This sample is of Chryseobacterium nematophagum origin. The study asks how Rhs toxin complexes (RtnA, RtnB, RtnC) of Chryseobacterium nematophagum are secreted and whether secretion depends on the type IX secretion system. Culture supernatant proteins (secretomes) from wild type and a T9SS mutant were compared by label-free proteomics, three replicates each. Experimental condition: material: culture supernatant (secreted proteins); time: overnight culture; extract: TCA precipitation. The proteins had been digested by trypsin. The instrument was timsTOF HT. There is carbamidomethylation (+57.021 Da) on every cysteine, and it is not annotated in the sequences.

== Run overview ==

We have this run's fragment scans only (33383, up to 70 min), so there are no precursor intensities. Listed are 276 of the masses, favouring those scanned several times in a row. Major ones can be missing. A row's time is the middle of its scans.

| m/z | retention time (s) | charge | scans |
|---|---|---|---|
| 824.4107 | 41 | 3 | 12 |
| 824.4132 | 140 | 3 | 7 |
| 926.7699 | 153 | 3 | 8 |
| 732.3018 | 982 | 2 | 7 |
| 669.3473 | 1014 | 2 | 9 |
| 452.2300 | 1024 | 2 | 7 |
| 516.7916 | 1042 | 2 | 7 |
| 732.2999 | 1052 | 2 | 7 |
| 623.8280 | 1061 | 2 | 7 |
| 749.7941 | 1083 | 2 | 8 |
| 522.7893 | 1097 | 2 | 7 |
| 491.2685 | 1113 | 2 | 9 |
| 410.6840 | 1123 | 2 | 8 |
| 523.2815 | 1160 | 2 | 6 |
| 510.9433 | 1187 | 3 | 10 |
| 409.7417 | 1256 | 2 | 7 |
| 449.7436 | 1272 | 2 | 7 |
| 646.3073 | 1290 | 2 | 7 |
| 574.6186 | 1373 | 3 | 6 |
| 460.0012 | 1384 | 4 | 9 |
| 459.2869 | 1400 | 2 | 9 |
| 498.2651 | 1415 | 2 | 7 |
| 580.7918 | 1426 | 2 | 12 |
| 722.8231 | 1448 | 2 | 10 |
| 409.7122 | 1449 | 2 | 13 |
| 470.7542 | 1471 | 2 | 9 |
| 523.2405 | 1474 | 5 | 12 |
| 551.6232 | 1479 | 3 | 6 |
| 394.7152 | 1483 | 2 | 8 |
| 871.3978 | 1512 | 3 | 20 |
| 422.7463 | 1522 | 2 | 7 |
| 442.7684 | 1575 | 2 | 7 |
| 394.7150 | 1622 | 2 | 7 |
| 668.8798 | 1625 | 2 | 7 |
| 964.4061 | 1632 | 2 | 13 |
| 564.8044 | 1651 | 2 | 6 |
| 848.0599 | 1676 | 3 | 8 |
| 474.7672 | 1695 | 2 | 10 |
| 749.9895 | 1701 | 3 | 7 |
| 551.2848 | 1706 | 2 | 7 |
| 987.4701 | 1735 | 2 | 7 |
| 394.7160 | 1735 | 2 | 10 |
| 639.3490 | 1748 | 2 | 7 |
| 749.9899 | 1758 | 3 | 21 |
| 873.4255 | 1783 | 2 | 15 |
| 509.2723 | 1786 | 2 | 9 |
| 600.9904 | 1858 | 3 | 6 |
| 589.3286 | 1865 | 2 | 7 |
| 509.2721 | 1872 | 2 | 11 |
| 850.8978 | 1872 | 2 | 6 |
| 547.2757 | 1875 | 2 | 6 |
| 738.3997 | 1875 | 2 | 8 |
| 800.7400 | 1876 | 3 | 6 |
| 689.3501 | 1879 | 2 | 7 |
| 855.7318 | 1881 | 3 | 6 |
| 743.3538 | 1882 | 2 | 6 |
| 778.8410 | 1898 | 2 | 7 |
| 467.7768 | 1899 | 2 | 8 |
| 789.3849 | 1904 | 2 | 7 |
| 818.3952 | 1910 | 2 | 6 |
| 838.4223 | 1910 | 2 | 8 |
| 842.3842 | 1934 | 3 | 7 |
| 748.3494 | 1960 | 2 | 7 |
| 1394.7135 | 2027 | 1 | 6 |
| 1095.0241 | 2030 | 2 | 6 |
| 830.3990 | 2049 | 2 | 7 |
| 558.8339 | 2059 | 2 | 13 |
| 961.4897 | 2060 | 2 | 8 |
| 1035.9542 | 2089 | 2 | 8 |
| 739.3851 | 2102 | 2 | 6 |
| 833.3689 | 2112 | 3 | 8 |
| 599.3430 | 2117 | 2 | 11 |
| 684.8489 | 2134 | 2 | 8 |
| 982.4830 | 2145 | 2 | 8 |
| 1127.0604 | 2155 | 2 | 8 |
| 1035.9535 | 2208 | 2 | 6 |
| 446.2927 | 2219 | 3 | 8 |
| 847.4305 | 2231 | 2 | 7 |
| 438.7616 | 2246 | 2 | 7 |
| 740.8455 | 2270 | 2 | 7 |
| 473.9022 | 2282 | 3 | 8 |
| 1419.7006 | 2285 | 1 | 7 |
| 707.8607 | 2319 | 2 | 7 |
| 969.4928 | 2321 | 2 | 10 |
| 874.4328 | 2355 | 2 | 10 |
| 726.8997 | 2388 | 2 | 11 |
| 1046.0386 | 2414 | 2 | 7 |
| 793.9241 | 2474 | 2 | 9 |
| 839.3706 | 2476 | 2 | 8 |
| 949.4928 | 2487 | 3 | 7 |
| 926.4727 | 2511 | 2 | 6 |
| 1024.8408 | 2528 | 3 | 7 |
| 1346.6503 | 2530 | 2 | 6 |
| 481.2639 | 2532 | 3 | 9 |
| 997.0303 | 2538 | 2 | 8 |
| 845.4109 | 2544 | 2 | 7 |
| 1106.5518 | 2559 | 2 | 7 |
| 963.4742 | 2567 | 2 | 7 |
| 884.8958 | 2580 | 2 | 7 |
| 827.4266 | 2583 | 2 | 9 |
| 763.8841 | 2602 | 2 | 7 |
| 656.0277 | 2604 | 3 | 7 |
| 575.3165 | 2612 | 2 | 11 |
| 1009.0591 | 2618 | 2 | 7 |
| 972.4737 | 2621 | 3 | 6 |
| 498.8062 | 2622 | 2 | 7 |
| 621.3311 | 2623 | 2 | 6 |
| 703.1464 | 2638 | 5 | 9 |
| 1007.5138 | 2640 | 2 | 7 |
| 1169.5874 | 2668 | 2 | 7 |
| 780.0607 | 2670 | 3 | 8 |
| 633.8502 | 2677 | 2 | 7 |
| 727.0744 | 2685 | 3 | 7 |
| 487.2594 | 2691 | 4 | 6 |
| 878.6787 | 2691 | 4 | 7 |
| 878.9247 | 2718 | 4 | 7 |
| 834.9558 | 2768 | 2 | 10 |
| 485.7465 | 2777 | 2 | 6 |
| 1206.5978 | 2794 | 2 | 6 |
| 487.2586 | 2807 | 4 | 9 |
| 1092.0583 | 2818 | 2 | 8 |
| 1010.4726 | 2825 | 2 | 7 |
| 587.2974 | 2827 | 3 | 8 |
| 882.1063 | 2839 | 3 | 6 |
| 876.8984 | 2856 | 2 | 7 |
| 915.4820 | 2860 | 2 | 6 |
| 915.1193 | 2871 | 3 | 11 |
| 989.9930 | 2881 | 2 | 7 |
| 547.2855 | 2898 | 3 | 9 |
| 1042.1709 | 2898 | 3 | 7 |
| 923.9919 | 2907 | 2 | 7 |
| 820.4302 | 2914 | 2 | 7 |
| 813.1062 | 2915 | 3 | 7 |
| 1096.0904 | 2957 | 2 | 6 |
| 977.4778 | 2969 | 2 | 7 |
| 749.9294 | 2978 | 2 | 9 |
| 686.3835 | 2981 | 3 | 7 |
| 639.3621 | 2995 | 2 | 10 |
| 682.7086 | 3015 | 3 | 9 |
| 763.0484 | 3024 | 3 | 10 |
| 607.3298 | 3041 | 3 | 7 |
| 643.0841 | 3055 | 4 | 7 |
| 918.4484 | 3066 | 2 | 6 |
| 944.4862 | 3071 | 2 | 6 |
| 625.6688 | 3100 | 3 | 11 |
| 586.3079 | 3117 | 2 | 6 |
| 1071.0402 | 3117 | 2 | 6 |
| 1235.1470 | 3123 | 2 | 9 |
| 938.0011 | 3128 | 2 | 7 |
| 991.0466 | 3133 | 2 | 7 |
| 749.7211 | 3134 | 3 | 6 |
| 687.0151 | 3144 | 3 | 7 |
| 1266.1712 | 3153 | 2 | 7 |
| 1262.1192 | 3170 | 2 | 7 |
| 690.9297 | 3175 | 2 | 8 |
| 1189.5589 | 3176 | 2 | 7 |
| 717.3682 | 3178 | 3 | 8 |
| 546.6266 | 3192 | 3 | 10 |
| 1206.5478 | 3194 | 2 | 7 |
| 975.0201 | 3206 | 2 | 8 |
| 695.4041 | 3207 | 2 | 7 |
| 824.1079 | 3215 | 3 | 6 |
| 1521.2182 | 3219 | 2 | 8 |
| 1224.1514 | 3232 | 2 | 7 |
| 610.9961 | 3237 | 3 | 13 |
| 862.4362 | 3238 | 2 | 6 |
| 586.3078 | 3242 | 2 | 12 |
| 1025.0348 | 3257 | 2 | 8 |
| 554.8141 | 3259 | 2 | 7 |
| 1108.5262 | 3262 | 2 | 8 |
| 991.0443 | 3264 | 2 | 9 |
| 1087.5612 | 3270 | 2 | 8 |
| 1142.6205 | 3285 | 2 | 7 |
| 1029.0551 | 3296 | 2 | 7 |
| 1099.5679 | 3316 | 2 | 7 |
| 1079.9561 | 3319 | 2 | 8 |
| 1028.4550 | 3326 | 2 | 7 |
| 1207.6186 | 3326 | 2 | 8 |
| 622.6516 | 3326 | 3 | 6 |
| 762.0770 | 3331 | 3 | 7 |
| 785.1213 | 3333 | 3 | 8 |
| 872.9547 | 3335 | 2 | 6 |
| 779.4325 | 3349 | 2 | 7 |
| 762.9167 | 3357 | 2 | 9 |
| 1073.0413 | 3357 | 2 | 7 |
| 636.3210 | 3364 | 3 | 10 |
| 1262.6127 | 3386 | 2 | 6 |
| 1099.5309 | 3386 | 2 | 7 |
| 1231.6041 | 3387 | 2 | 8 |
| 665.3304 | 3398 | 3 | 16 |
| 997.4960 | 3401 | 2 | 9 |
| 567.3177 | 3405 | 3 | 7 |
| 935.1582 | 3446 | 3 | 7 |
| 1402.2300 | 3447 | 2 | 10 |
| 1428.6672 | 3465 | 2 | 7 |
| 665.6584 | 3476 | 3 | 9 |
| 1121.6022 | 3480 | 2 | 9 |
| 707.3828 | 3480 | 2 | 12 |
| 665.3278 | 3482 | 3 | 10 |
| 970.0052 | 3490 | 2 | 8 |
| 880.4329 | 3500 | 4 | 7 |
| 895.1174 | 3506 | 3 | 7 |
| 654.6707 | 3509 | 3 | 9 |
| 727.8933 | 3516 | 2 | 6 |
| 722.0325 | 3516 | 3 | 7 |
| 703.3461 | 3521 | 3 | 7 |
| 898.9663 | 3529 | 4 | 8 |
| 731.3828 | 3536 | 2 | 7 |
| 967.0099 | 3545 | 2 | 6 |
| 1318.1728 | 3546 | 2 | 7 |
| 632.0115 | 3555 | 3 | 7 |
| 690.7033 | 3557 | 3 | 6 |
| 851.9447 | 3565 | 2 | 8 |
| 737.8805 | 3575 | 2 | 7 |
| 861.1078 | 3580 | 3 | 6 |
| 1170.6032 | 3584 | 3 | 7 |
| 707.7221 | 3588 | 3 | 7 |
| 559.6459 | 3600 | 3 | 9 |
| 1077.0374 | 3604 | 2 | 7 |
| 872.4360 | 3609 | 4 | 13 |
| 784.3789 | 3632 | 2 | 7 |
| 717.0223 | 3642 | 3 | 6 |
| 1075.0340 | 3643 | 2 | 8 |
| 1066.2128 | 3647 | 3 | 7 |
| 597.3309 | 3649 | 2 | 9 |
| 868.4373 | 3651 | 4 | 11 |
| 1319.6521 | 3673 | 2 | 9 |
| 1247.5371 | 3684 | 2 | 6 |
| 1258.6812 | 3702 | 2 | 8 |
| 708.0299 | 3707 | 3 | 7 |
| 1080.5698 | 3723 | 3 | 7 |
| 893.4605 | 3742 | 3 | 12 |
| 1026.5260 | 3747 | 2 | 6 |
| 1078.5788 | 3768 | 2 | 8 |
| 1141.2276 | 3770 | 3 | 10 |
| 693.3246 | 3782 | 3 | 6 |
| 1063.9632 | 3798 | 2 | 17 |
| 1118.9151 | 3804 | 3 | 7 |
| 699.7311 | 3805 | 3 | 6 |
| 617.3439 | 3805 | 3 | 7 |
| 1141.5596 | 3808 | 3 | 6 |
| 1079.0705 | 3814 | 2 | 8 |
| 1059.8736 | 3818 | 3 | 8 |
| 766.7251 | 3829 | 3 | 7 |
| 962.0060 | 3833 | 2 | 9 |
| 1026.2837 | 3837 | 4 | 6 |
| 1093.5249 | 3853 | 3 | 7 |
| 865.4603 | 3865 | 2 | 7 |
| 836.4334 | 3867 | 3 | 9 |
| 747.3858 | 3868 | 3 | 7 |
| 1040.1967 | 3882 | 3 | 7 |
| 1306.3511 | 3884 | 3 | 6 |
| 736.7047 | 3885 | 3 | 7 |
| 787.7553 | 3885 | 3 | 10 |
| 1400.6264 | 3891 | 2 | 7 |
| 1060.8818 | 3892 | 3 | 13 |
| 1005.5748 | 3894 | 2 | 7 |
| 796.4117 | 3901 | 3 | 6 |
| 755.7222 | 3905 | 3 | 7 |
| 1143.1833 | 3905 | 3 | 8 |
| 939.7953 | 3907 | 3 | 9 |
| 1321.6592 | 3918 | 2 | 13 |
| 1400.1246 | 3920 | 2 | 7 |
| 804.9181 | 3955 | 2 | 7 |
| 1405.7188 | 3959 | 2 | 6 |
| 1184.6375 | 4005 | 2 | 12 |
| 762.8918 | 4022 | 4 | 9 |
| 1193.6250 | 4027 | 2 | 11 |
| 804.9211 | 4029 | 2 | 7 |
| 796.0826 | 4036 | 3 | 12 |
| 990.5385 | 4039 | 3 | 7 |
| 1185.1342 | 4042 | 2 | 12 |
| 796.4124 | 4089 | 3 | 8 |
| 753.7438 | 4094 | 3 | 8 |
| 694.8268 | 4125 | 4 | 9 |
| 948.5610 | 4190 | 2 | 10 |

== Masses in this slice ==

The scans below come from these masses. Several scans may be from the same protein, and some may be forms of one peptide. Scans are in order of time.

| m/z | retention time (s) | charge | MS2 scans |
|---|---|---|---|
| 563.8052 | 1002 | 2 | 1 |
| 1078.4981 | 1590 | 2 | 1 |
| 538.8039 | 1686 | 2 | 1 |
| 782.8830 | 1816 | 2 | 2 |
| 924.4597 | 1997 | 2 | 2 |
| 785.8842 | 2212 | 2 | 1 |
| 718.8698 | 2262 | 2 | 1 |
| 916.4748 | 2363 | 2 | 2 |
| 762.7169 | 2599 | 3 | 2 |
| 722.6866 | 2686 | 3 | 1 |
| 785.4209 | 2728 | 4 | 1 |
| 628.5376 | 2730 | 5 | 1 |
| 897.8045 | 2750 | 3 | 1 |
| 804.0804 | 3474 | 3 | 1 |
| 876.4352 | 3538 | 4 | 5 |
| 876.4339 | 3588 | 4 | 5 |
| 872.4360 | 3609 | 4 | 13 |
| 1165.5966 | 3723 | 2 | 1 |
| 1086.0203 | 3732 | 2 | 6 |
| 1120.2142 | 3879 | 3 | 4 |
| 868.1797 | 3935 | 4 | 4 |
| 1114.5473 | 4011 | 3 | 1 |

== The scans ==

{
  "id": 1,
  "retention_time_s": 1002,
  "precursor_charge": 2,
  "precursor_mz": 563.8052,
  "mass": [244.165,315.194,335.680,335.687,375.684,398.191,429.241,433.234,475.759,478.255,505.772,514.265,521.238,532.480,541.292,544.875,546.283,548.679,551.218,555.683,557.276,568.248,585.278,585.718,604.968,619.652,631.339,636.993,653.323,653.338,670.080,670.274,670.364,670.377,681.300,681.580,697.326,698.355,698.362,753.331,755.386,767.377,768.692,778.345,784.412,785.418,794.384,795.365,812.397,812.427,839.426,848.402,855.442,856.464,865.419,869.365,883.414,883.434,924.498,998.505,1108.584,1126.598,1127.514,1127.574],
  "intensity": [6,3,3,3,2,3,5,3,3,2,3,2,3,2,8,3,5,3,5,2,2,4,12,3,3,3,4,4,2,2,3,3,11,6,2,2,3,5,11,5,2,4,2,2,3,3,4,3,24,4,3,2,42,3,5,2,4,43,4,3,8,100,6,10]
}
Likeliest peptide: GQRENINAPK (99%)
From: TerD family protein (D1632_16020, A0A3M7LAJ8)
Peak assignments: {"244.165": "y2+ +PK", "429.241": "y4+ +NA", "785.418": "y7+ +ENI", "585.278": "b5+", "698.355": "b6+ +I", "812.397": "b7+ +N", "883.434": "b8+ +A", "568.248": "b5-NH3+", "794.384": "b7-H2O+", "795.365": "b7-NH3+", "398.191": "b7-NH3++", "865.419": "b8-H2O+", "557.276": "a5+", "670.364": "a6+", "855.442": "a8+", "1126.598": "precursor+"}

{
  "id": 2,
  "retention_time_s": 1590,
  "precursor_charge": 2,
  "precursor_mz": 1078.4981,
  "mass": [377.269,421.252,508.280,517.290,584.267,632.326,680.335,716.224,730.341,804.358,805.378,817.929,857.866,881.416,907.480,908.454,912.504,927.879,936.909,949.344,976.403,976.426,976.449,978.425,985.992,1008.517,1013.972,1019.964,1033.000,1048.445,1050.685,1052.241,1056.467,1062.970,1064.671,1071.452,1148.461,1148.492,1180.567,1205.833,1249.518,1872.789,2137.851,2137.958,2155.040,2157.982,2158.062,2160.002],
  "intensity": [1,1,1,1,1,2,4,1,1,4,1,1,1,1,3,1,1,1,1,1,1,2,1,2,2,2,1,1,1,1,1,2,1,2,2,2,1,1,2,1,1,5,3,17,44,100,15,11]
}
Likeliest peptide: AVIHSGDNLTGDGDGDDEQIK (90%)
From: TerD family protein (D1632_16020, A0A3M7LAJ8)
Peak assignments: {"517.290": "y4+", "632.326": "y5+ +D", "804.358": "y7+ +GD", "976.426": "y9+ +GD", "1148.461": "y11+ +GD", "1249.518": "y12+ +T", "1872.789": "y18+", "936.909": "y18++", "421.252": "b4+", "508.280": "b5+ +S", "680.335": "b7+ +GD", "907.480": "b9+ +NL", "1008.517": "b10+ +T", "1180.567": "b12+ +GD", "927.879": "y18-H2O++"}

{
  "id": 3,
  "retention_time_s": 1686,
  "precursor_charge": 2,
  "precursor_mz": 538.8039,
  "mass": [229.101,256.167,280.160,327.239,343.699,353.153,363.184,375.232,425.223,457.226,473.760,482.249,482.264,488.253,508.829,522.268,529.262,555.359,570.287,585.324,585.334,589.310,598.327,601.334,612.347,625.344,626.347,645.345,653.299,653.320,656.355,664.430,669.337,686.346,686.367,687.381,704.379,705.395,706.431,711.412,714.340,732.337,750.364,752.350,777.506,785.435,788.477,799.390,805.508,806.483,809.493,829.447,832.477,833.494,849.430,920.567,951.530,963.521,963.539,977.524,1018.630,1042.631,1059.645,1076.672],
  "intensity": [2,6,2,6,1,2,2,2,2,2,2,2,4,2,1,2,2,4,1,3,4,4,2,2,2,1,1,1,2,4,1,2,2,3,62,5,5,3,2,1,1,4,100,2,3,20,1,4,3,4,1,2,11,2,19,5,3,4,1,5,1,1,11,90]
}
Likeliest peptide: LMKDIIDTK (99%)
From: Octanoyltransferase (lipB, A0A3M7L987)
Peak assignments: {"363.184": "y3+ +DTK", "704.379": "y6+ +DII", "832.477": "y7+ +K", "963.521": "y8+ +M", "482.264": "y8++", "488.253": "b4+", "601.334": "b5+ +I", "829.447": "b7+ +ID", "686.367": "y6-H2O+", "457.226": "int(DIID)"}

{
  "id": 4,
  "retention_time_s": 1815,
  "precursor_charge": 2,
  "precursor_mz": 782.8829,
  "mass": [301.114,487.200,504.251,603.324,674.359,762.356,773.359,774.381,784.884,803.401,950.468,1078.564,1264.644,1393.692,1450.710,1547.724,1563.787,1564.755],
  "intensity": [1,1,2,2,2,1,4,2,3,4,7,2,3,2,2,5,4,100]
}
Likeliest peptide: NGEWKFEAVGSGQR (99%)
From: TerD family protein (D1632_16020, A0A3M7LAJ8)
Peak assignments: {"504.251": "y5+", "603.324": "y6+ +V", "674.359": "y7+ +A", "803.401": "y8+ +E", "950.468": "y9+ +F", "1078.564": "y10+ +K", "1264.644": "y11+ +W", "1393.692": "y12+ +E", "1450.710": "y13+ +G", "301.114": "b3+ +NGE", "762.356": "b6+ +WKF", "1564.755": "precursor+"}

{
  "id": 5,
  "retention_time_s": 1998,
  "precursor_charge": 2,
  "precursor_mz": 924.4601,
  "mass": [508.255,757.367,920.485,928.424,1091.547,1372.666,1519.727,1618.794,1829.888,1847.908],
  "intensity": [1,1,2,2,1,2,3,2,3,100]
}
Likeliest peptide: TQVFSGHGNPTTIGFER (90%)
From: MBL fold metallo-hydrolase (D1632_16375, A0A3M7L7I0)
Peak assignments: {"508.255": "y4+", "920.485": "y8+", "1091.547": "y10+ +GN", "1372.666": "y13+ +SGH", "1519.727": "y14+ +F", "1618.794": "y15+ +V", "757.367": "b7+", "928.424": "b9+ +GN", "1847.908": "precursor+"}

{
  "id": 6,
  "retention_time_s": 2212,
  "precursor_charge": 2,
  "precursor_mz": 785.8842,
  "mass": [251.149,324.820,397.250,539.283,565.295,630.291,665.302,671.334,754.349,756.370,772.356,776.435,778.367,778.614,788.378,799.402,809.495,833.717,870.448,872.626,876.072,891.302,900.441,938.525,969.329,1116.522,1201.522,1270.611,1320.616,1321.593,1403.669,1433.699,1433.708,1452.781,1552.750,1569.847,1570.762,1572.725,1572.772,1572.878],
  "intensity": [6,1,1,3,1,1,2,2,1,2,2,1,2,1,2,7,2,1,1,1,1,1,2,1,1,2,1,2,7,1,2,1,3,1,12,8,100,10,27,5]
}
Likeliest peptide: HLGFDTTPYGTSFK (90%)
From: VOC family protein (D1632_09610, A0A3M7LCT7)
Peak assignments: {"539.283": "y5+", "799.402": "y7+ +PY", "900.441": "y8+ +T", "1116.522": "y10+ +DT", "1320.616": "y12+ +GF", "1433.699": "y13+ +L", "251.149": "b2+ +HL", "772.356": "b7+", "754.349": "b7-H2O+", "630.291": "b12-H2O++", "1570.762": "precursor+"}

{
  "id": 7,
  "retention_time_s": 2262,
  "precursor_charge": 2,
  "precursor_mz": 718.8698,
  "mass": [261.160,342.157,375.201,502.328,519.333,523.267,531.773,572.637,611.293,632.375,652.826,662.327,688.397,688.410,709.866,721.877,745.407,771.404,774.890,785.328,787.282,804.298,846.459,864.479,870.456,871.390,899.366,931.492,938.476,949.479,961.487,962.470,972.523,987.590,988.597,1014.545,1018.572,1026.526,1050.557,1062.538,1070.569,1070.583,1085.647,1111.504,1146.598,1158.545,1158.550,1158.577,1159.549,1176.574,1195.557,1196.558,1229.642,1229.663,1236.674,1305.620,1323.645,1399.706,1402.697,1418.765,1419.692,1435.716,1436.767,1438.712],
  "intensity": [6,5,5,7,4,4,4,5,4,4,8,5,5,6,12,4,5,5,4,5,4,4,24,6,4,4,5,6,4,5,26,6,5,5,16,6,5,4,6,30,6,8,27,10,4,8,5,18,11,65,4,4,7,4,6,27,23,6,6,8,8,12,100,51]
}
Likeliest peptide: IFNTDTNEELLK (50%); IFNTDTNEELIK (50%)
I/L variants: identical fragment masses.
From: TerD family protein (D1632_16020, A0A3M7LAJ8)
Peak assignments under the best match: {"502.328": "y4+", "745.407": "y6+ +NE", "846.459": "y7+ +T", "961.487": "y8+ +D", "1062.538": "y9+ +T", "531.773": "y9++", "1176.574": "y10+ +N", "1323.645": "y11+ +F", "662.327": "y11++", "261.160": "b2+ +IF", "375.201": "b3+ +N", "1158.550": "y10-H2O+", "1305.620": "y11-H2O+", "709.866": "precursor-H2O++"}

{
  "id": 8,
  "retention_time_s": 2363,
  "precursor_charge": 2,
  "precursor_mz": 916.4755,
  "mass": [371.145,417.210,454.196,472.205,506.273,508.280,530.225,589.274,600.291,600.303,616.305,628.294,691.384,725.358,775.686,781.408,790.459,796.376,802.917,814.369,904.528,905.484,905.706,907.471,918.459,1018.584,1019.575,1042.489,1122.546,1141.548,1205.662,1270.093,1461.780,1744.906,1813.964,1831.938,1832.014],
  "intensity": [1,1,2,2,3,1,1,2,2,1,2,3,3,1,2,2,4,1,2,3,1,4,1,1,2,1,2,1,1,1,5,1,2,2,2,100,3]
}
Likeliest peptide: SPGETGVWLDVGKPYAR (99%)
From: Octanoyltransferase (lipB, A0A3M7L987)
Peak assignments: {"506.273": "y4+", "691.384": "y6+ +GK", "790.459": "y7+ +V", "905.484": "y8+ +D", "1018.584": "y9+ +L", "1461.780": "y13+", "1744.906": "y16+ +PGE", "472.205": "b5+", "628.294": "b7+ +GV", "814.369": "b8+ +W", "1042.489": "b10+ +LD", "1141.548": "b11+ +V", "454.196": "b5-H2O+", "796.376": "b8-H2O+", "600.303": "a7+", "907.471": "precursor-H2O++", "1831.938": "precursor+"}

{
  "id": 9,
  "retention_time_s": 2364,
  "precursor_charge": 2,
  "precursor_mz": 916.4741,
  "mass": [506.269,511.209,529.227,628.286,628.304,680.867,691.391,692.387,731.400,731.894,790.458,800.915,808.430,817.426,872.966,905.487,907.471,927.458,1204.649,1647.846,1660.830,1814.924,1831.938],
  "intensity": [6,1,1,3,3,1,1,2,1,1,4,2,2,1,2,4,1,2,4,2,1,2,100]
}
The same precursor as scan 8 and at about the same time. Recurring here: scan 8's b7+, y4+, y6+, y7+ and y8+.
Likeliest peptide: SPGETGVWLDVGKPYAR (99%)
From: Octanoyltransferase (lipB, A0A3M7L987)
Peak assignments: {"506.269": "y4+", "691.391": "y6+ +GK", "790.458": "y7+ +V", "905.487": "y8+ +D", "1204.649": "y10+ +WL", "680.867": "y12++ +GV", "731.400": "y13++ +T", "1647.846": "y15+ +GE", "872.966": "y16++ +P", "529.227": "b6+", "628.286": "b7+ +V", "927.458": "b9+ +WL", "511.209": "b6-H2O+", "907.471": "precursor-H2O++", "1831.938": "precursor+"}

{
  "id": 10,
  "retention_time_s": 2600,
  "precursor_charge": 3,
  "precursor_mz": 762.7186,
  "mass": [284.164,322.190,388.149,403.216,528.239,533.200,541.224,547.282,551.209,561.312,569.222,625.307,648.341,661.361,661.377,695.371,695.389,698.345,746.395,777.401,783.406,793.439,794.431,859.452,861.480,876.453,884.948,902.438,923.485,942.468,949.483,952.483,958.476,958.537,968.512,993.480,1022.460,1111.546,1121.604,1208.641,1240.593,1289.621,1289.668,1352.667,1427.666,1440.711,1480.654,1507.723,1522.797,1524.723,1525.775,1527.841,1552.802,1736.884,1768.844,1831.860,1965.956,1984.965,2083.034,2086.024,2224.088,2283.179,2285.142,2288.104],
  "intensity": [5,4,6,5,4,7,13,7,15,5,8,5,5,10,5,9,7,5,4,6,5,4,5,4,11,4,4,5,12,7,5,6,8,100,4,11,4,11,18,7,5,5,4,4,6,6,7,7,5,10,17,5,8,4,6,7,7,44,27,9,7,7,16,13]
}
Likeliest peptide: none found
Seems to contain ions of: TTVTDNTLSLQGMEVSMTTKK/3 at m/z 762.38, with b4+ 403.216, y6+ 695.371, y8+ 923.485, y10+ 1111.546, y14+ 1552.802, y19+ 2083.034

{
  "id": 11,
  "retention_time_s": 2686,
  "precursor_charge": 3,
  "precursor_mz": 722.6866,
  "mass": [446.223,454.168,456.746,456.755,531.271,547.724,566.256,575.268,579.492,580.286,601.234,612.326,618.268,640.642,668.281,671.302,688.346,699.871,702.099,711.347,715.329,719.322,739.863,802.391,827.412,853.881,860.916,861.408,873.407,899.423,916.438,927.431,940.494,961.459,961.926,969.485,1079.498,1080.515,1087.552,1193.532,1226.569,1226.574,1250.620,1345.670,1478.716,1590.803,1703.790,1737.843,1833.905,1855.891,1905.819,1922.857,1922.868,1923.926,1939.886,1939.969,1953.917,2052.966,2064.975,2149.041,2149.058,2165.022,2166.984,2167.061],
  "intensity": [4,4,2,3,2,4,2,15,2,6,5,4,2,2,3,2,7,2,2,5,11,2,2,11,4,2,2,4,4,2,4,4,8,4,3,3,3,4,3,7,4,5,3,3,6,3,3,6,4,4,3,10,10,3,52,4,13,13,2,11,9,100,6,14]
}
Likeliest peptide: LISDNHFIFYNNLESPDK (99%)
From: TerD family protein (D1632_16020, A0A3M7LAJ8)
Peak assignments: {"446.223": "y4+", "575.268": "y5+ +E", "688.346": "y6+ +L", "802.391": "y7+ +N", "916.438": "y8+ +N", "1079.498": "y9+ +Y", "1226.569": "y10+ +F", "1737.843": "y14+", "1939.886": "y16+ +SD", "2052.966": "y17+ +I", "827.412": "b7+", "940.494": "b8+ +I", "1087.552": "b9+ +F", "1250.620": "b10+ +Y", "1478.716": "b12+ +NN", "739.863": "b12++", "860.916": "b14++ +LE", "899.423": "y8-NH3+", "1922.857": "y16-NH3+", "961.926": "y16-NH3++", "1703.790": "b14-NH3+", "454.168": "int(SDNH)"}

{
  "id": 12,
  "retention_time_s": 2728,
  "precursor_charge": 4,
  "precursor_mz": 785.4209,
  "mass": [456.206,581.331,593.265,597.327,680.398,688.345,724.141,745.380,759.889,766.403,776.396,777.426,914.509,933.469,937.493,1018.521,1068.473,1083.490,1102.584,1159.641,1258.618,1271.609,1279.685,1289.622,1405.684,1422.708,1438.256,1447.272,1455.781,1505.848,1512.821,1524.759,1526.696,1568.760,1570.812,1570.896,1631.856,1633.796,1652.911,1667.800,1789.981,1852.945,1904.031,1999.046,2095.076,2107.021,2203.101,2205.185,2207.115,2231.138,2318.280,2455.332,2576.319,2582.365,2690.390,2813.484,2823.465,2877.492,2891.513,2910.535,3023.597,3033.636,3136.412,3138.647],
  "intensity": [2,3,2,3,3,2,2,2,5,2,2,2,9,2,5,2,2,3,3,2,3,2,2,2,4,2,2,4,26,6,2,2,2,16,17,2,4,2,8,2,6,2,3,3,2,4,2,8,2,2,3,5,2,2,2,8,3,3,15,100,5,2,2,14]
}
Likeliest peptide: DLPTEQHISTLNHFLLVEHPHVYTLGK (99%)
From: Octanoyltransferase (lipB, A0A3M7L987)
Peak assignments: {"581.331": "y5+", "680.398": "y6+ +V", "914.509": "y8+ +PH", "1279.685": "y11+ +VEH", "1505.848": "y13+ +LL", "1652.911": "y14+ +F", "1789.981": "y15+ +H", "597.327": "y15+++", "1904.031": "y16+ +N", "2205.185": "y19+ +STL", "2318.280": "y20+ +I", "1159.641": "y20++", "2455.332": "y21+ +H", "2813.484": "y24+ +TEQ", "2910.535": "y25+ +P", "1455.781": "y25++", "3023.597": "y26+ +L", "1633.796": "b14+", "1447.272": "y25-NH3++", "2207.115": "b19-H2O+", "3138.647": "precursor+"}

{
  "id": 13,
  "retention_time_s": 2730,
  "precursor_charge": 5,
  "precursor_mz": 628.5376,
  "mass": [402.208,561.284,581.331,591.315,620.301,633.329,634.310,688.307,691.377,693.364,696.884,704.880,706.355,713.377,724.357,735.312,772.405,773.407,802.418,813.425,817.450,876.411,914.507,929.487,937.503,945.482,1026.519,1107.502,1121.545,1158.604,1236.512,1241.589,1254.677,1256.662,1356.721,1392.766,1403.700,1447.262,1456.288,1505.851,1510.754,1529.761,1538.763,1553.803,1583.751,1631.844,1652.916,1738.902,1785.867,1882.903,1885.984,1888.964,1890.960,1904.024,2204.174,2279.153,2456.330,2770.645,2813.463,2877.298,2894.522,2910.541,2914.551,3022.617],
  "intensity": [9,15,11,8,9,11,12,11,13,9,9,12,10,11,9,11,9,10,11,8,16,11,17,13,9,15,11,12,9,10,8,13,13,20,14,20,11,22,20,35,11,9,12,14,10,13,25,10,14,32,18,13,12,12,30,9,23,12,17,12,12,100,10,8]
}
Same neutral mass as scan 12, at another charge and at about the same time. The peaks in common include scan 12's y5+, y8+, y13+, y14+, y16+, y24+ and y25+.
Likeliest peptide: DLPTEQHISTLNHFLLVEHPHVYTLGK (90%)
From: Octanoyltransferase (lipB, A0A3M7L987)
Peak assignments: {"581.331": "y5+", "817.450": "y7+ +HV", "914.507": "y8+ +P", "1392.766": "y12+", "696.884": "y12++", "1505.851": "y13+ +L", "1652.916": "y14+ +F", "1904.024": "y16+ +NH", "1356.721": "y23++", "2813.463": "y24+ +T", "2910.541": "y25+ +P", "1447.262": "y25-NH3++", "706.355": "int(PTEQHI)"}

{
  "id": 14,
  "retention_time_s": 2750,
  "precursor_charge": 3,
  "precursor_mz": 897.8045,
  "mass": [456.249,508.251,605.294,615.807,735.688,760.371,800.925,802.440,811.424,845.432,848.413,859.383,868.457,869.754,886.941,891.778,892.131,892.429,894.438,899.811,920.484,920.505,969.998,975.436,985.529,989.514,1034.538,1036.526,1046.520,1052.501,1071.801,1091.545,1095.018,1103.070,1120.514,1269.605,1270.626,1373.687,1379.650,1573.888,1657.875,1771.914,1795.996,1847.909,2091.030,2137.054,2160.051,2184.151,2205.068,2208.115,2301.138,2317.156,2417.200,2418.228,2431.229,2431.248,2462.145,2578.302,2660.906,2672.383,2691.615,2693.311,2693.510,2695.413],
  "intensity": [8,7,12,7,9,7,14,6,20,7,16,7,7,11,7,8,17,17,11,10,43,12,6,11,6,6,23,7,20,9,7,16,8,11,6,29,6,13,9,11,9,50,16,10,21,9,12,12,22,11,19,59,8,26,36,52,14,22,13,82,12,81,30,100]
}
Relative to scan 5, this peptide measures about 843.49 Da heavier. Shared peaks include that scan's y4+, y8+ and y10+. Shifted by that mass: that scan's b9+ to 1771.914 (b16+ here).
Likeliest peptide: LFILNDKTQVFSGHGNPTTIGFER (90%)
From: MBL fold metallo-hydrolase (D1632_16375, A0A3M7L7I0)
Peak assignments: {"508.251": "y4+", "920.484": "y8+", "1034.538": "y9+ +N", "1091.545": "y10+ +G", "760.371": "y14++", "1847.909": "y17+ +TQV", "2091.030": "y19+ +DK", "2205.068": "y20+ +N", "2431.229": "y22+ +IL", "2578.302": "y23+ +F", "800.925": "b14++", "1657.875": "b15+ +G", "1771.914": "b16+ +N", "2184.151": "b20+", "2301.138": "y21-NH3+", "892.131": "precursor-NH3+++", "456.249": "int(ILND)"}

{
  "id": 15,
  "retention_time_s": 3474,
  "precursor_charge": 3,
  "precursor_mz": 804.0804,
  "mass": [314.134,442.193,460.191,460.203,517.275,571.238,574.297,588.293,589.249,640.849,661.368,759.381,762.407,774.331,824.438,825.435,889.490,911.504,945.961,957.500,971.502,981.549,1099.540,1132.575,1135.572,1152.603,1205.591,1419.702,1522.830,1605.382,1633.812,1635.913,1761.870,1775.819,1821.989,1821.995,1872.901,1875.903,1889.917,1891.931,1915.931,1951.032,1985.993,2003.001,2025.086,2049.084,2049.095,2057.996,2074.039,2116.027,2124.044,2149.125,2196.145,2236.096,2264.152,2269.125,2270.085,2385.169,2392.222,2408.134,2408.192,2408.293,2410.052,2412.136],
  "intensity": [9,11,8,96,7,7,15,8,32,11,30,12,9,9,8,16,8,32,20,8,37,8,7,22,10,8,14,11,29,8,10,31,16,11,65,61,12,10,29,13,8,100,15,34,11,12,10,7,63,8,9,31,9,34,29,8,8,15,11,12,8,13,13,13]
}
Likeliest peptide: FIHILDIEGNKIELWEPTDQ (90%)
From: VOC family protein (D1632_09610, A0A3M7LCT7)
Peak assignments: {"460.203": "y4+", "589.249": "y5+ +E", "981.549": "b8+", "1152.603": "b10+ +GN", "640.849": "b11++ +K", "1522.830": "b13+ +IE", "1635.913": "b14+ +L", "1821.989": "b15+ +W", "911.504": "b15++", "1951.032": "b16+ +E", "2149.125": "b18+ +PT", "2264.152": "b19+ +D", "1132.575": "b19++", "442.193": "y4-H2O+", "571.238": "y5-H2O+", "1135.572": "b10-NH3+", "314.134": "int(PTD)"}
Another precursor seems to contribute: EGIHAQQKEPMIGVNQELAYFYPELFR/4 at m/z 802.65, with y5+ 661.368, y7+ 971.502, y9+ 1205.591, b13+ 1419.702, b17+ 1889.917, b18+ 2003.001, b19+ 2074.039

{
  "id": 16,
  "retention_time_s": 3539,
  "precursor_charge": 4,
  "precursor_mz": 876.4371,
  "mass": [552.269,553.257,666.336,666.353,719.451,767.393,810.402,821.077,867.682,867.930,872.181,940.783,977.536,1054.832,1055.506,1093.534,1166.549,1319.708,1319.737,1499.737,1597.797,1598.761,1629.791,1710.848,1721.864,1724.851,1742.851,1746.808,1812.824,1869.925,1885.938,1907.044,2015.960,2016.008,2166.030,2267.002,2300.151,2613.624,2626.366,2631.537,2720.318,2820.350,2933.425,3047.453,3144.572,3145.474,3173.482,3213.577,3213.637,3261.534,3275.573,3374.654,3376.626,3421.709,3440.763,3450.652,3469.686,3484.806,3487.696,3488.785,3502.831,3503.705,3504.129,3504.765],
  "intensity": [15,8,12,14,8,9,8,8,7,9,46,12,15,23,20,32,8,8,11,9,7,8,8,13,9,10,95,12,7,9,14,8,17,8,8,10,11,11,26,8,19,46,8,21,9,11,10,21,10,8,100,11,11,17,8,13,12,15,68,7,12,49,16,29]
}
Likeliest peptide: QVLDNLTMEKSDLEM(ox)QYETLQEELM(ox)ALKK (60%); QVLDNLTM(ox)EKSDLEMQYETLQEELM(ox)ALKK (25%)
The doubt is over which residue is modified.
From: Keratin, type I cytoskeletal 9 (KRT9, P35527, Homo sapiens) (or a close relative), a common contaminant
Peak assignments under the best match: {"719.451": "y6+", "977.536": "y8+ +EE", "1319.737": "y11+ +TLQ", "2015.960": "y16+", "2820.350": "y23+", "940.783": "y23+++", "2933.425": "y24+ +L", "3047.453": "y25+ +N", "1054.832": "y26+++ +D", "3275.573": "y27+ +L", "3374.654": "y28+ +V", "1721.864": "y14-H2O+", "1869.925": "y15-NH3+", "3145.474": "y26-NH3+", "1629.791": "y27-NH3++", "553.257": "b5-NH3+", "666.353": "b6-NH3+", "767.393": "b7-NH3+", "1598.761": "b14-H2O+", "1746.808": "b15-NH3+", "2267.002": "b19-H2O+", "872.181": "precursor-NH3++++"}

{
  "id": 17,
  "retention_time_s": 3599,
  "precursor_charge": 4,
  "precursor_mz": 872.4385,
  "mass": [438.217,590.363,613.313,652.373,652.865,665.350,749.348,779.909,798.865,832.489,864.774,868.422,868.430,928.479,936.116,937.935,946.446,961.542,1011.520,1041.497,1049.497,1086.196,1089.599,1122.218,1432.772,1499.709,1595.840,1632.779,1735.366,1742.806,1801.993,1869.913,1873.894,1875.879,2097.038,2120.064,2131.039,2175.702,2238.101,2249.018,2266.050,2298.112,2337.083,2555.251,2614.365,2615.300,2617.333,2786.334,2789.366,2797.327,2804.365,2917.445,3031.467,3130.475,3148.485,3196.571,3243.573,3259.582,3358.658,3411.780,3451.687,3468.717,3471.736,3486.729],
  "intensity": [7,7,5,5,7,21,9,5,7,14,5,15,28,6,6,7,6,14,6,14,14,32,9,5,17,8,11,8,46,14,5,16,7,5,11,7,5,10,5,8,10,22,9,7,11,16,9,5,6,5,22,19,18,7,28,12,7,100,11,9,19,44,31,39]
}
Likeliest peptide: QVLDNLTM(ox)EKSDLEMQYETLQEELMALKK (90%); QVLDNLTMEKSDLEM(ox)QYETLQEELMALKK (10%)
The doubt is over which residue is modified.
From: Keratin, type I cytoskeletal 9 (KRT9, P35527, Homo sapiens) (or a close relative), a common contaminant
Peak assignments under the best match: {"590.363": "y5+", "832.489": "y7+ +EL", "961.542": "y8+ +E", "1089.599": "y9+ +Q", "652.373": "y11++ +TL", "1432.772": "y12+ +E", "1595.840": "y13+ +Y", "2097.038": "y17+", "2804.365": "y23+", "2917.445": "y24+ +L", "3031.467": "y25+ +N", "1049.497": "y26+++ +D", "3259.582": "y27+ +L", "3358.658": "y28+ +V", "1632.779": "b14+", "946.446": "b16++ +MQ", "2786.334": "y23-H2O+", "1873.894": "b16-H2O+", "937.935": "b16-NH3++", "3486.729": "precursor+"}

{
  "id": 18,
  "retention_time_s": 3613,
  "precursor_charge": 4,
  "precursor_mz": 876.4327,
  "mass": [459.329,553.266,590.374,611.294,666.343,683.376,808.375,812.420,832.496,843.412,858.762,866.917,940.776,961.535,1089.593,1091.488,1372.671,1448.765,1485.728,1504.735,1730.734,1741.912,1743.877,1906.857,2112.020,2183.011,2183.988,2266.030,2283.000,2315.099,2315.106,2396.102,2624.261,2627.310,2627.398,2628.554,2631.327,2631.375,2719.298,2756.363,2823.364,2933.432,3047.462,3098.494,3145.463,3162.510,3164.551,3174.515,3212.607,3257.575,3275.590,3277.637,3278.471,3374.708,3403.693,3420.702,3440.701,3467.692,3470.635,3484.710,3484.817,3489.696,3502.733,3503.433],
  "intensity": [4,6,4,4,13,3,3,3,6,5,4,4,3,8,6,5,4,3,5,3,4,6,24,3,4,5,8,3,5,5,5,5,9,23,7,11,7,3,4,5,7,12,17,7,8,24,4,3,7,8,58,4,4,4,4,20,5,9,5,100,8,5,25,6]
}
Against scan 17, the neutral mass is about 15.98 Da heavier. Recurring here: scan 17's y5+, y7+, y8+ and y9+. Moved by the same mass: that scan's y24+ to 2933.432, y25+ to 3047.462, y27+ to 3275.590.
Likeliest peptide: QVLDNLTM(ox)EKSDLEM(ox)QYETLQEELMALKK (90%)
From: Keratin, type I cytoskeletal 9 (KRT9, P35527, Homo sapiens) (or a close relative), a common contaminant
Peak assignments: {"459.329": "y4+", "590.374": "y5+ +M", "832.496": "y7+ +EL", "961.535": "y8+ +E", "1089.593": "y9+ +Q", "2315.106": "y19+", "2719.298": "y22+ +M(ox)EK", "940.776": "y23+++ +T", "2933.432": "y24+ +L", "3047.462": "y25+ +N", "3162.510": "y26+ +D", "3275.590": "y27+ +L", "3374.708": "y28+ +V", "683.376": "b6+", "3098.494": "y26-CH4SO+", "3145.463": "y26-NH3+", "3257.575": "y27-H2O+", "553.266": "b5-NH3+", "666.343": "b6-NH3+", "1485.728": "b13-H2O+", "808.375": "b14-NH3++", "1091.488": "b18-H2O++", "2283.000": "b19-H2O+", "2396.102": "b20-H2O+"}

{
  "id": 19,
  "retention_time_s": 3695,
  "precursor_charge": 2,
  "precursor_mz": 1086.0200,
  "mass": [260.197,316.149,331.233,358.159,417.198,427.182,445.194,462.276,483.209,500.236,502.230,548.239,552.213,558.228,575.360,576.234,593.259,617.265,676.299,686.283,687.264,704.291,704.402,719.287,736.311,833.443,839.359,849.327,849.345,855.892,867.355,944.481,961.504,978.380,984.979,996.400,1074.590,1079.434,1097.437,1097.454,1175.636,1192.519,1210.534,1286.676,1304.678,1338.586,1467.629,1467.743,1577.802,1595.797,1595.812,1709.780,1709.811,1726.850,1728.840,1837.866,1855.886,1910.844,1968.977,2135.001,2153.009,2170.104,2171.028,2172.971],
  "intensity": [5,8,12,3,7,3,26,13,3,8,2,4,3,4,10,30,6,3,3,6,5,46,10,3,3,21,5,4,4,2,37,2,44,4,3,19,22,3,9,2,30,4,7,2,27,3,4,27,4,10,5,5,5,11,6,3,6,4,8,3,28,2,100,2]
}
Likeliest peptide: SDLEMQYETLQEELMALK (99%)
From: Keratin, type I cytoskeletal 9 (KRT9, P35527, Homo sapiens) (or a close relative), a common contaminant
Peak assignments: {"260.197": "y2+ +LK", "331.233": "y3+ +A", "462.276": "y4+ +M", "575.360": "y5+ +L", "704.402": "y6+ +E", "833.443": "y7+ +E", "961.504": "y8+ +Q", "1074.590": "y9+ +L", "1175.636": "y10+ +T", "1304.678": "y11+ +E", "1467.743": "y12+ +Y", "1595.797": "y13+ +Q", "1726.850": "y14+ +M", "1855.886": "y15+ +E", "1968.977": "y16+ +L", "984.979": "y16++", "316.149": "b3+ +SDL", "445.194": "b4+ +E", "576.234": "b5+ +M", "704.291": "b6+ +Q", "867.355": "b7+ +Y", "996.400": "b8+ +E", "1097.437": "b9+ +T", "1210.534": "b10+ +L", "1338.586": "b11+ +Q", "1467.629": "b12+ +E", "1709.780": "b14+ +EL", "944.481": "y8-NH3+", "1286.676": "y11-H2O+", "1577.802": "y13-H2O+", "1709.811": "y14-NH3+", "1837.866": "y15-H2O+", "427.182": "b4-H2O+", "558.228": "b5-H2O+", "686.283": "b6-H2O+", "687.264": "b6-NH3+", "849.345": "b7-H2O+", "978.380": "b8-H2O+", "1079.434": "b9-H2O+", "1192.519": "b10-H2O+", "417.198": "a4+", "548.239": "a5+", "676.299": "a6+", "839.359": "a7+", "2171.028": "precursor+", "358.159": "int(DLE)", "500.236": "int(LQEE)", "502.230": "int(LEMQ)", "552.213": "int(EMQY)"}

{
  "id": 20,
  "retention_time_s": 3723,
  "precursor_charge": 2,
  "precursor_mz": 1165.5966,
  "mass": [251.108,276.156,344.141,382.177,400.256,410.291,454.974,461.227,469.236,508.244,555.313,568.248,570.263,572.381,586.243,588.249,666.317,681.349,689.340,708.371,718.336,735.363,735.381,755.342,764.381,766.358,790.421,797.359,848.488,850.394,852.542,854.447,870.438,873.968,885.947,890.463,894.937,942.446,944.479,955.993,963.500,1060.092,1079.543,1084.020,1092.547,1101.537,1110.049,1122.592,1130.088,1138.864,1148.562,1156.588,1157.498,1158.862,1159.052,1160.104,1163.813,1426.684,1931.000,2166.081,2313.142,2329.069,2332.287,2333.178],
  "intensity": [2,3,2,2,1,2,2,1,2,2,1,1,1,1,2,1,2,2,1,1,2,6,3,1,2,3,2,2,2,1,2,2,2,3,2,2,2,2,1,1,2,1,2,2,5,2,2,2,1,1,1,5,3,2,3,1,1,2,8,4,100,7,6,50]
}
Likeliest peptide: QGVDADIN(deam)GLRQVLDNLTMEK (30%); QGVDADINGLRQ(deam)VLDNLTMEK (25%); another sequence or form (45%)
The doubt is over which residue is modified.
From: Keratin, type I cytoskeletal 9 (KRT9, P35527, Homo sapiens) (or a close relative), a common contaminant, if the peptide is right
Peak assignments under the best match: {"276.156": "y2+ +EK", "508.244": "y4+ +TM", "735.363": "y6+ +NL", "850.394": "y7+ +D", "963.500": "y8+ +L", "1931.000": "y17+", "1101.537": "y20++ +GVD", "586.243": "b6+", "1092.547": "b20++", "718.336": "y6-NH3+", "382.177": "b4-H2O+", "2166.081": "b20-H2O+", "1084.020": "b20-NH3++", "1156.588": "precursor-H2O++"}

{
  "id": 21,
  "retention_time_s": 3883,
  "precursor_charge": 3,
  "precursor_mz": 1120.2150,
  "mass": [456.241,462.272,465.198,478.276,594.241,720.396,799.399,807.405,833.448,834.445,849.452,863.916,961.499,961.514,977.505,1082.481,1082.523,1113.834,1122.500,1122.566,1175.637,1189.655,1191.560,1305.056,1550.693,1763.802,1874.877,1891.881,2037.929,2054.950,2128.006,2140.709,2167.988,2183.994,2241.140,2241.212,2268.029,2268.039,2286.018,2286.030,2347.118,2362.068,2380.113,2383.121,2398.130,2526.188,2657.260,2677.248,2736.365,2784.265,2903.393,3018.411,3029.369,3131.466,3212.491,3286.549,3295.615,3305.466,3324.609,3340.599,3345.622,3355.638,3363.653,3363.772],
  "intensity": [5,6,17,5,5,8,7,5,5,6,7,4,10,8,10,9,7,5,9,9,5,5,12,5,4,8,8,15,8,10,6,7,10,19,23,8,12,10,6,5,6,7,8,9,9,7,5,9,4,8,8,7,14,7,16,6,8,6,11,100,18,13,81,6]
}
Relative to scan 17, this peptide measures about 128.10 Da lighter. Moved by the same mass: scan 17's y5+ to 462.272 (y4+ here), y8+ to 833.448 (y7+ here), y9+ to 961.499 (y8+ here), y25+ to 2903.393 (y24+ here), y27+ to 3131.466 (y26+ here).
Likeliest peptide: QVLDNLTM(ox)EKSDLEMQYETLQEELMALK (65%); QVLDNLTMEKSDLEM(ox)QYETLQEELMALK (25%)
The doubt is over which residue is modified.
From: Keratin, type I cytoskeletal 9 (KRT9, P35527, Homo sapiens) (or a close relative), a common contaminant
Peak assignments under the best match: {"462.272": "y4+", "833.448": "y7+ +EEL", "961.499": "y8+ +Q", "1175.637": "y10+ +TL", "863.916": "y14++", "2903.393": "y24+", "3018.411": "y25+ +D", "3131.466": "y26+ +L", "456.241": "b4+", "1763.802": "b15+", "1891.881": "b16+ +Q", "2054.950": "b17+ +Y", "2183.994": "b18+ +E", "2398.130": "b20+ +TL", "2526.188": "b21+ +Q", "2784.265": "b23+ +EE", "3212.491": "b27+", "1874.877": "b16-NH3+", "2037.929": "b17-NH3+", "2268.029": "b19-NH3+", "2380.113": "b20-H2O+"}

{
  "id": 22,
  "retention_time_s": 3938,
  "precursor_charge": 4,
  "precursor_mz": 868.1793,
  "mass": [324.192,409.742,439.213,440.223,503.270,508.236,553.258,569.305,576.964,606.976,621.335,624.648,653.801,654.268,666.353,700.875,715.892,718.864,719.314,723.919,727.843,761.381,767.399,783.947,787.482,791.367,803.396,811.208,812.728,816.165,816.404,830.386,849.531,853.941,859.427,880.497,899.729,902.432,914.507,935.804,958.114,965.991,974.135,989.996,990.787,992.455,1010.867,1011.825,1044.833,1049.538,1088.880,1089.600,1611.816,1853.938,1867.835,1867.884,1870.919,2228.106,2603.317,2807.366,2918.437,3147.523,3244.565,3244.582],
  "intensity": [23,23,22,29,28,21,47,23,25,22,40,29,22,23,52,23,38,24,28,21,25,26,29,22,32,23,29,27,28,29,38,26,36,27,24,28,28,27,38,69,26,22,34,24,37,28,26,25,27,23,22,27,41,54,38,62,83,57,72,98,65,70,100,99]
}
Likeliest peptide: (pyro)-QVLDNLTMEKSDLEMQYETLQEELM(ox)ALKK (35%); (pyro)-QVLDNLTMEKSDLEM(ox)QYETLQEELMALKK (30%); (pyro)-QVLDNLTM(ox)EKSDLEMQYETLQEELMALKK (25%)
The doubt is over which residue is modified.
From: Keratin, type I cytoskeletal 9 (KRT9, P35527, Homo sapiens) (or a close relative), a common contaminant
Peak assignments under the best match: {"1611.816": "y13+", "1870.919": "y15+ +MQ", "2228.106": "y18+ +DLE", "324.192": "b3+ +(pyro)-QVL", "439.213": "b4+ +D", "553.258": "b5+ +N", "666.353": "b6+ +L", "767.399": "b7+ +T", "715.892": "y12-H2O++", "1853.938": "y15-NH3+", "791.367": "b14-H2O++"}

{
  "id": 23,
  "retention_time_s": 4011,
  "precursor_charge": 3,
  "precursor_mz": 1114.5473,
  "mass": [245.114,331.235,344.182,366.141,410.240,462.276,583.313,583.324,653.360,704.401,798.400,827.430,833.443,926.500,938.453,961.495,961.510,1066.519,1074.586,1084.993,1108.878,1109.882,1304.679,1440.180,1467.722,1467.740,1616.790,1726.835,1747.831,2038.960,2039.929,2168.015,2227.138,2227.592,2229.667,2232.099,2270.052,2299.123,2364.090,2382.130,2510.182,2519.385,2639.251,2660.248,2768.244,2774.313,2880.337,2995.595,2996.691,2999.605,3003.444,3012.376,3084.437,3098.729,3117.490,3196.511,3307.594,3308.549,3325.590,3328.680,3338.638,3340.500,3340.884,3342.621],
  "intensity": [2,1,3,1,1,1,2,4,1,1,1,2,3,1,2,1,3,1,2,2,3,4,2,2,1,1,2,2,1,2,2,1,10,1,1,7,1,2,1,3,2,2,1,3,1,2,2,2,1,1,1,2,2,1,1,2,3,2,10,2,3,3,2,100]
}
Compared with scan 19, the neutral mass is about 1170.59 Da heavier. Recurring here: that scan's y4+, y6+, y7+, y8+, y9+, y11+, y12+ and y14+. Moved by the same mass: that scan's b14+ to 2880.337 (b24+ here).
Likeliest peptide: (pyro)-QVLDNLTM(ox)EKSDLEMQYETLQEELMALK (85%); another sequence or form (15%)
From: Keratin, type I cytoskeletal 9 (KRT9, P35527, Homo sapiens) (or a close relative), a common contaminant
Peak assignments: {"331.235": "y3+ +ALK", "462.276": "y4+ +M", "704.401": "y6+ +EL", "833.443": "y7+ +E", "961.495": "y8+ +Q", "1074.586": "y9+ +L", "1304.679": "y11+ +ET", "1467.740": "y12+ +Y", "798.400": "y13++ +Q", "1726.835": "y14+ +M", "2299.123": "y19+", "2880.337": "b24+", "2364.090": "b20-NH3+"}

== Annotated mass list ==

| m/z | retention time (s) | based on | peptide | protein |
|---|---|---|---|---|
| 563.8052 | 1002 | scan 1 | GQRENINAPK | TerD family protein (A0A3M7LAJ8) |
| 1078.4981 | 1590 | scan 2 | AVIHSGDNLTGDGDGDDEQIK | TerD family protein (A0A3M7LAJ8) |
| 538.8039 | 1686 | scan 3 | LMKDIIDTK | lipB |
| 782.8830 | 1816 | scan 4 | NGEWKFEAVGSGQR | TerD family protein (A0A3M7LAJ8) |
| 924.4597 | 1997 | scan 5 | TQVFSGHGNPTTIGFER | MBL fold metallo-hydrolase (A0A3M7L7I0) |
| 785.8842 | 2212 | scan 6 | HLGFDTTPYGTSFK | VOC family protein (A0A3M7LCT7) |
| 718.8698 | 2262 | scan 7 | IFNTDTNEELLK (I or L uncertain) | TerD family protein (A0A3M7LAJ8) |
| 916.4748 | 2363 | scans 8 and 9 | SPGETGVWLDVGKPYAR | lipB |
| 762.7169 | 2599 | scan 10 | not assigned | - |
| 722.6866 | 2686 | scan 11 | LISDNHFIFYNNLESPDK | TerD family protein (A0A3M7LAJ8) |
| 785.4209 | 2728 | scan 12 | DLPTEQHISTLNHFLLVEHPHVYTLGK | lipB |
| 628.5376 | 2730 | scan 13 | DLPTEQHISTLNHFLLVEHPHVYTLGK | lipB |
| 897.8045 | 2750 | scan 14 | LFILNDKTQVFSGHGNPTTIGFER | MBL fold metallo-hydrolase (A0A3M7L7I0) |
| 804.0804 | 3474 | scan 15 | FIHILDIEGNKIELWEPTDQ | VOC family protein (A0A3M7LCT7) |
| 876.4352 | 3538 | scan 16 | QVLDNLTMEKSDLEM(ox)QYETLQEELM(ox)ALKK (site uncertain) | KRT9 of Homo sapiens (or a close relative), a contaminant |
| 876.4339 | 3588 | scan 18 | QVLDNLTM(ox)EKSDLEM(ox)QYETLQEELMALKK | KRT9 of Homo sapiens (or a close relative), a contaminant |
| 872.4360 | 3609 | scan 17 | QVLDNLTM(ox)EKSDLEMQYETLQEELMALKK (site uncertain) | KRT9 of Homo sapiens (or a close relative), a contaminant |
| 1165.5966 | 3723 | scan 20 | QGVDADIN(deam)GLRQVLDNLTMEK (only a guess) | KRT9 of Homo sapiens (or a close relative), a contaminant, if the peptide is right |
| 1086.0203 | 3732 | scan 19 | SDLEMQYETLQEELMALK | KRT9 of Homo sapiens (or a close relative), a contaminant |
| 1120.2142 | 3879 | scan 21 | QVLDNLTM(ox)EKSDLEMQYETLQEELMALK (site uncertain) | KRT9 of Homo sapiens (or a close relative), a contaminant |
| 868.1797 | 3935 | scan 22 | (pyro)-QVLDNLTMEKSDLEMQYETLQEELM(ox)ALKK (site uncertain) | KRT9 of Homo sapiens (or a close relative), a contaminant |
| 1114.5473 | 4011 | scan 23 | (pyro)-QVLDNLTM(ox)EKSDLEMQYETLQEELMALK | KRT9 of Homo sapiens (or a close relative), a contaminant |

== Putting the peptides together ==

- Scans 1, 2, 4, 7 and 11: 5 peptides of TerD family protein (D1632_16020, A0A3M7LAJ8). These scans cover residues 8-17, 50-88, 127-138 and 160-173 of its 184 residues.
- Scans 3, 8, 9, 12 and 13: 3 peptides of Octanoyltransferase (lipB, A0A3M7L987). These scans cover residues 29-37, 42-68 and 146-162 of its 242 residues.
- Scans 5 and 14: 2 peptides of MBL fold metallo-hydrolase (D1632_16375, A0A3M7L7I0). These scans cover residues 182-205 of its 212 residues.
- Scans 6 and 15: 2 peptides of VOC family protein (D1632_09610, A0A3M7LCT7). These scans cover residues 27-40 and 107-126 of its 126 residues.
- Scans 16, 17, 18, 19, 21, 22 and 23: 3 peptides of Keratin, type I cytoskeletal 9 (KRT9, P35527, Homo sapiens), a common contaminant. These scans cover residues 262-290 of its 623 residues. Scan 20 may belong here too.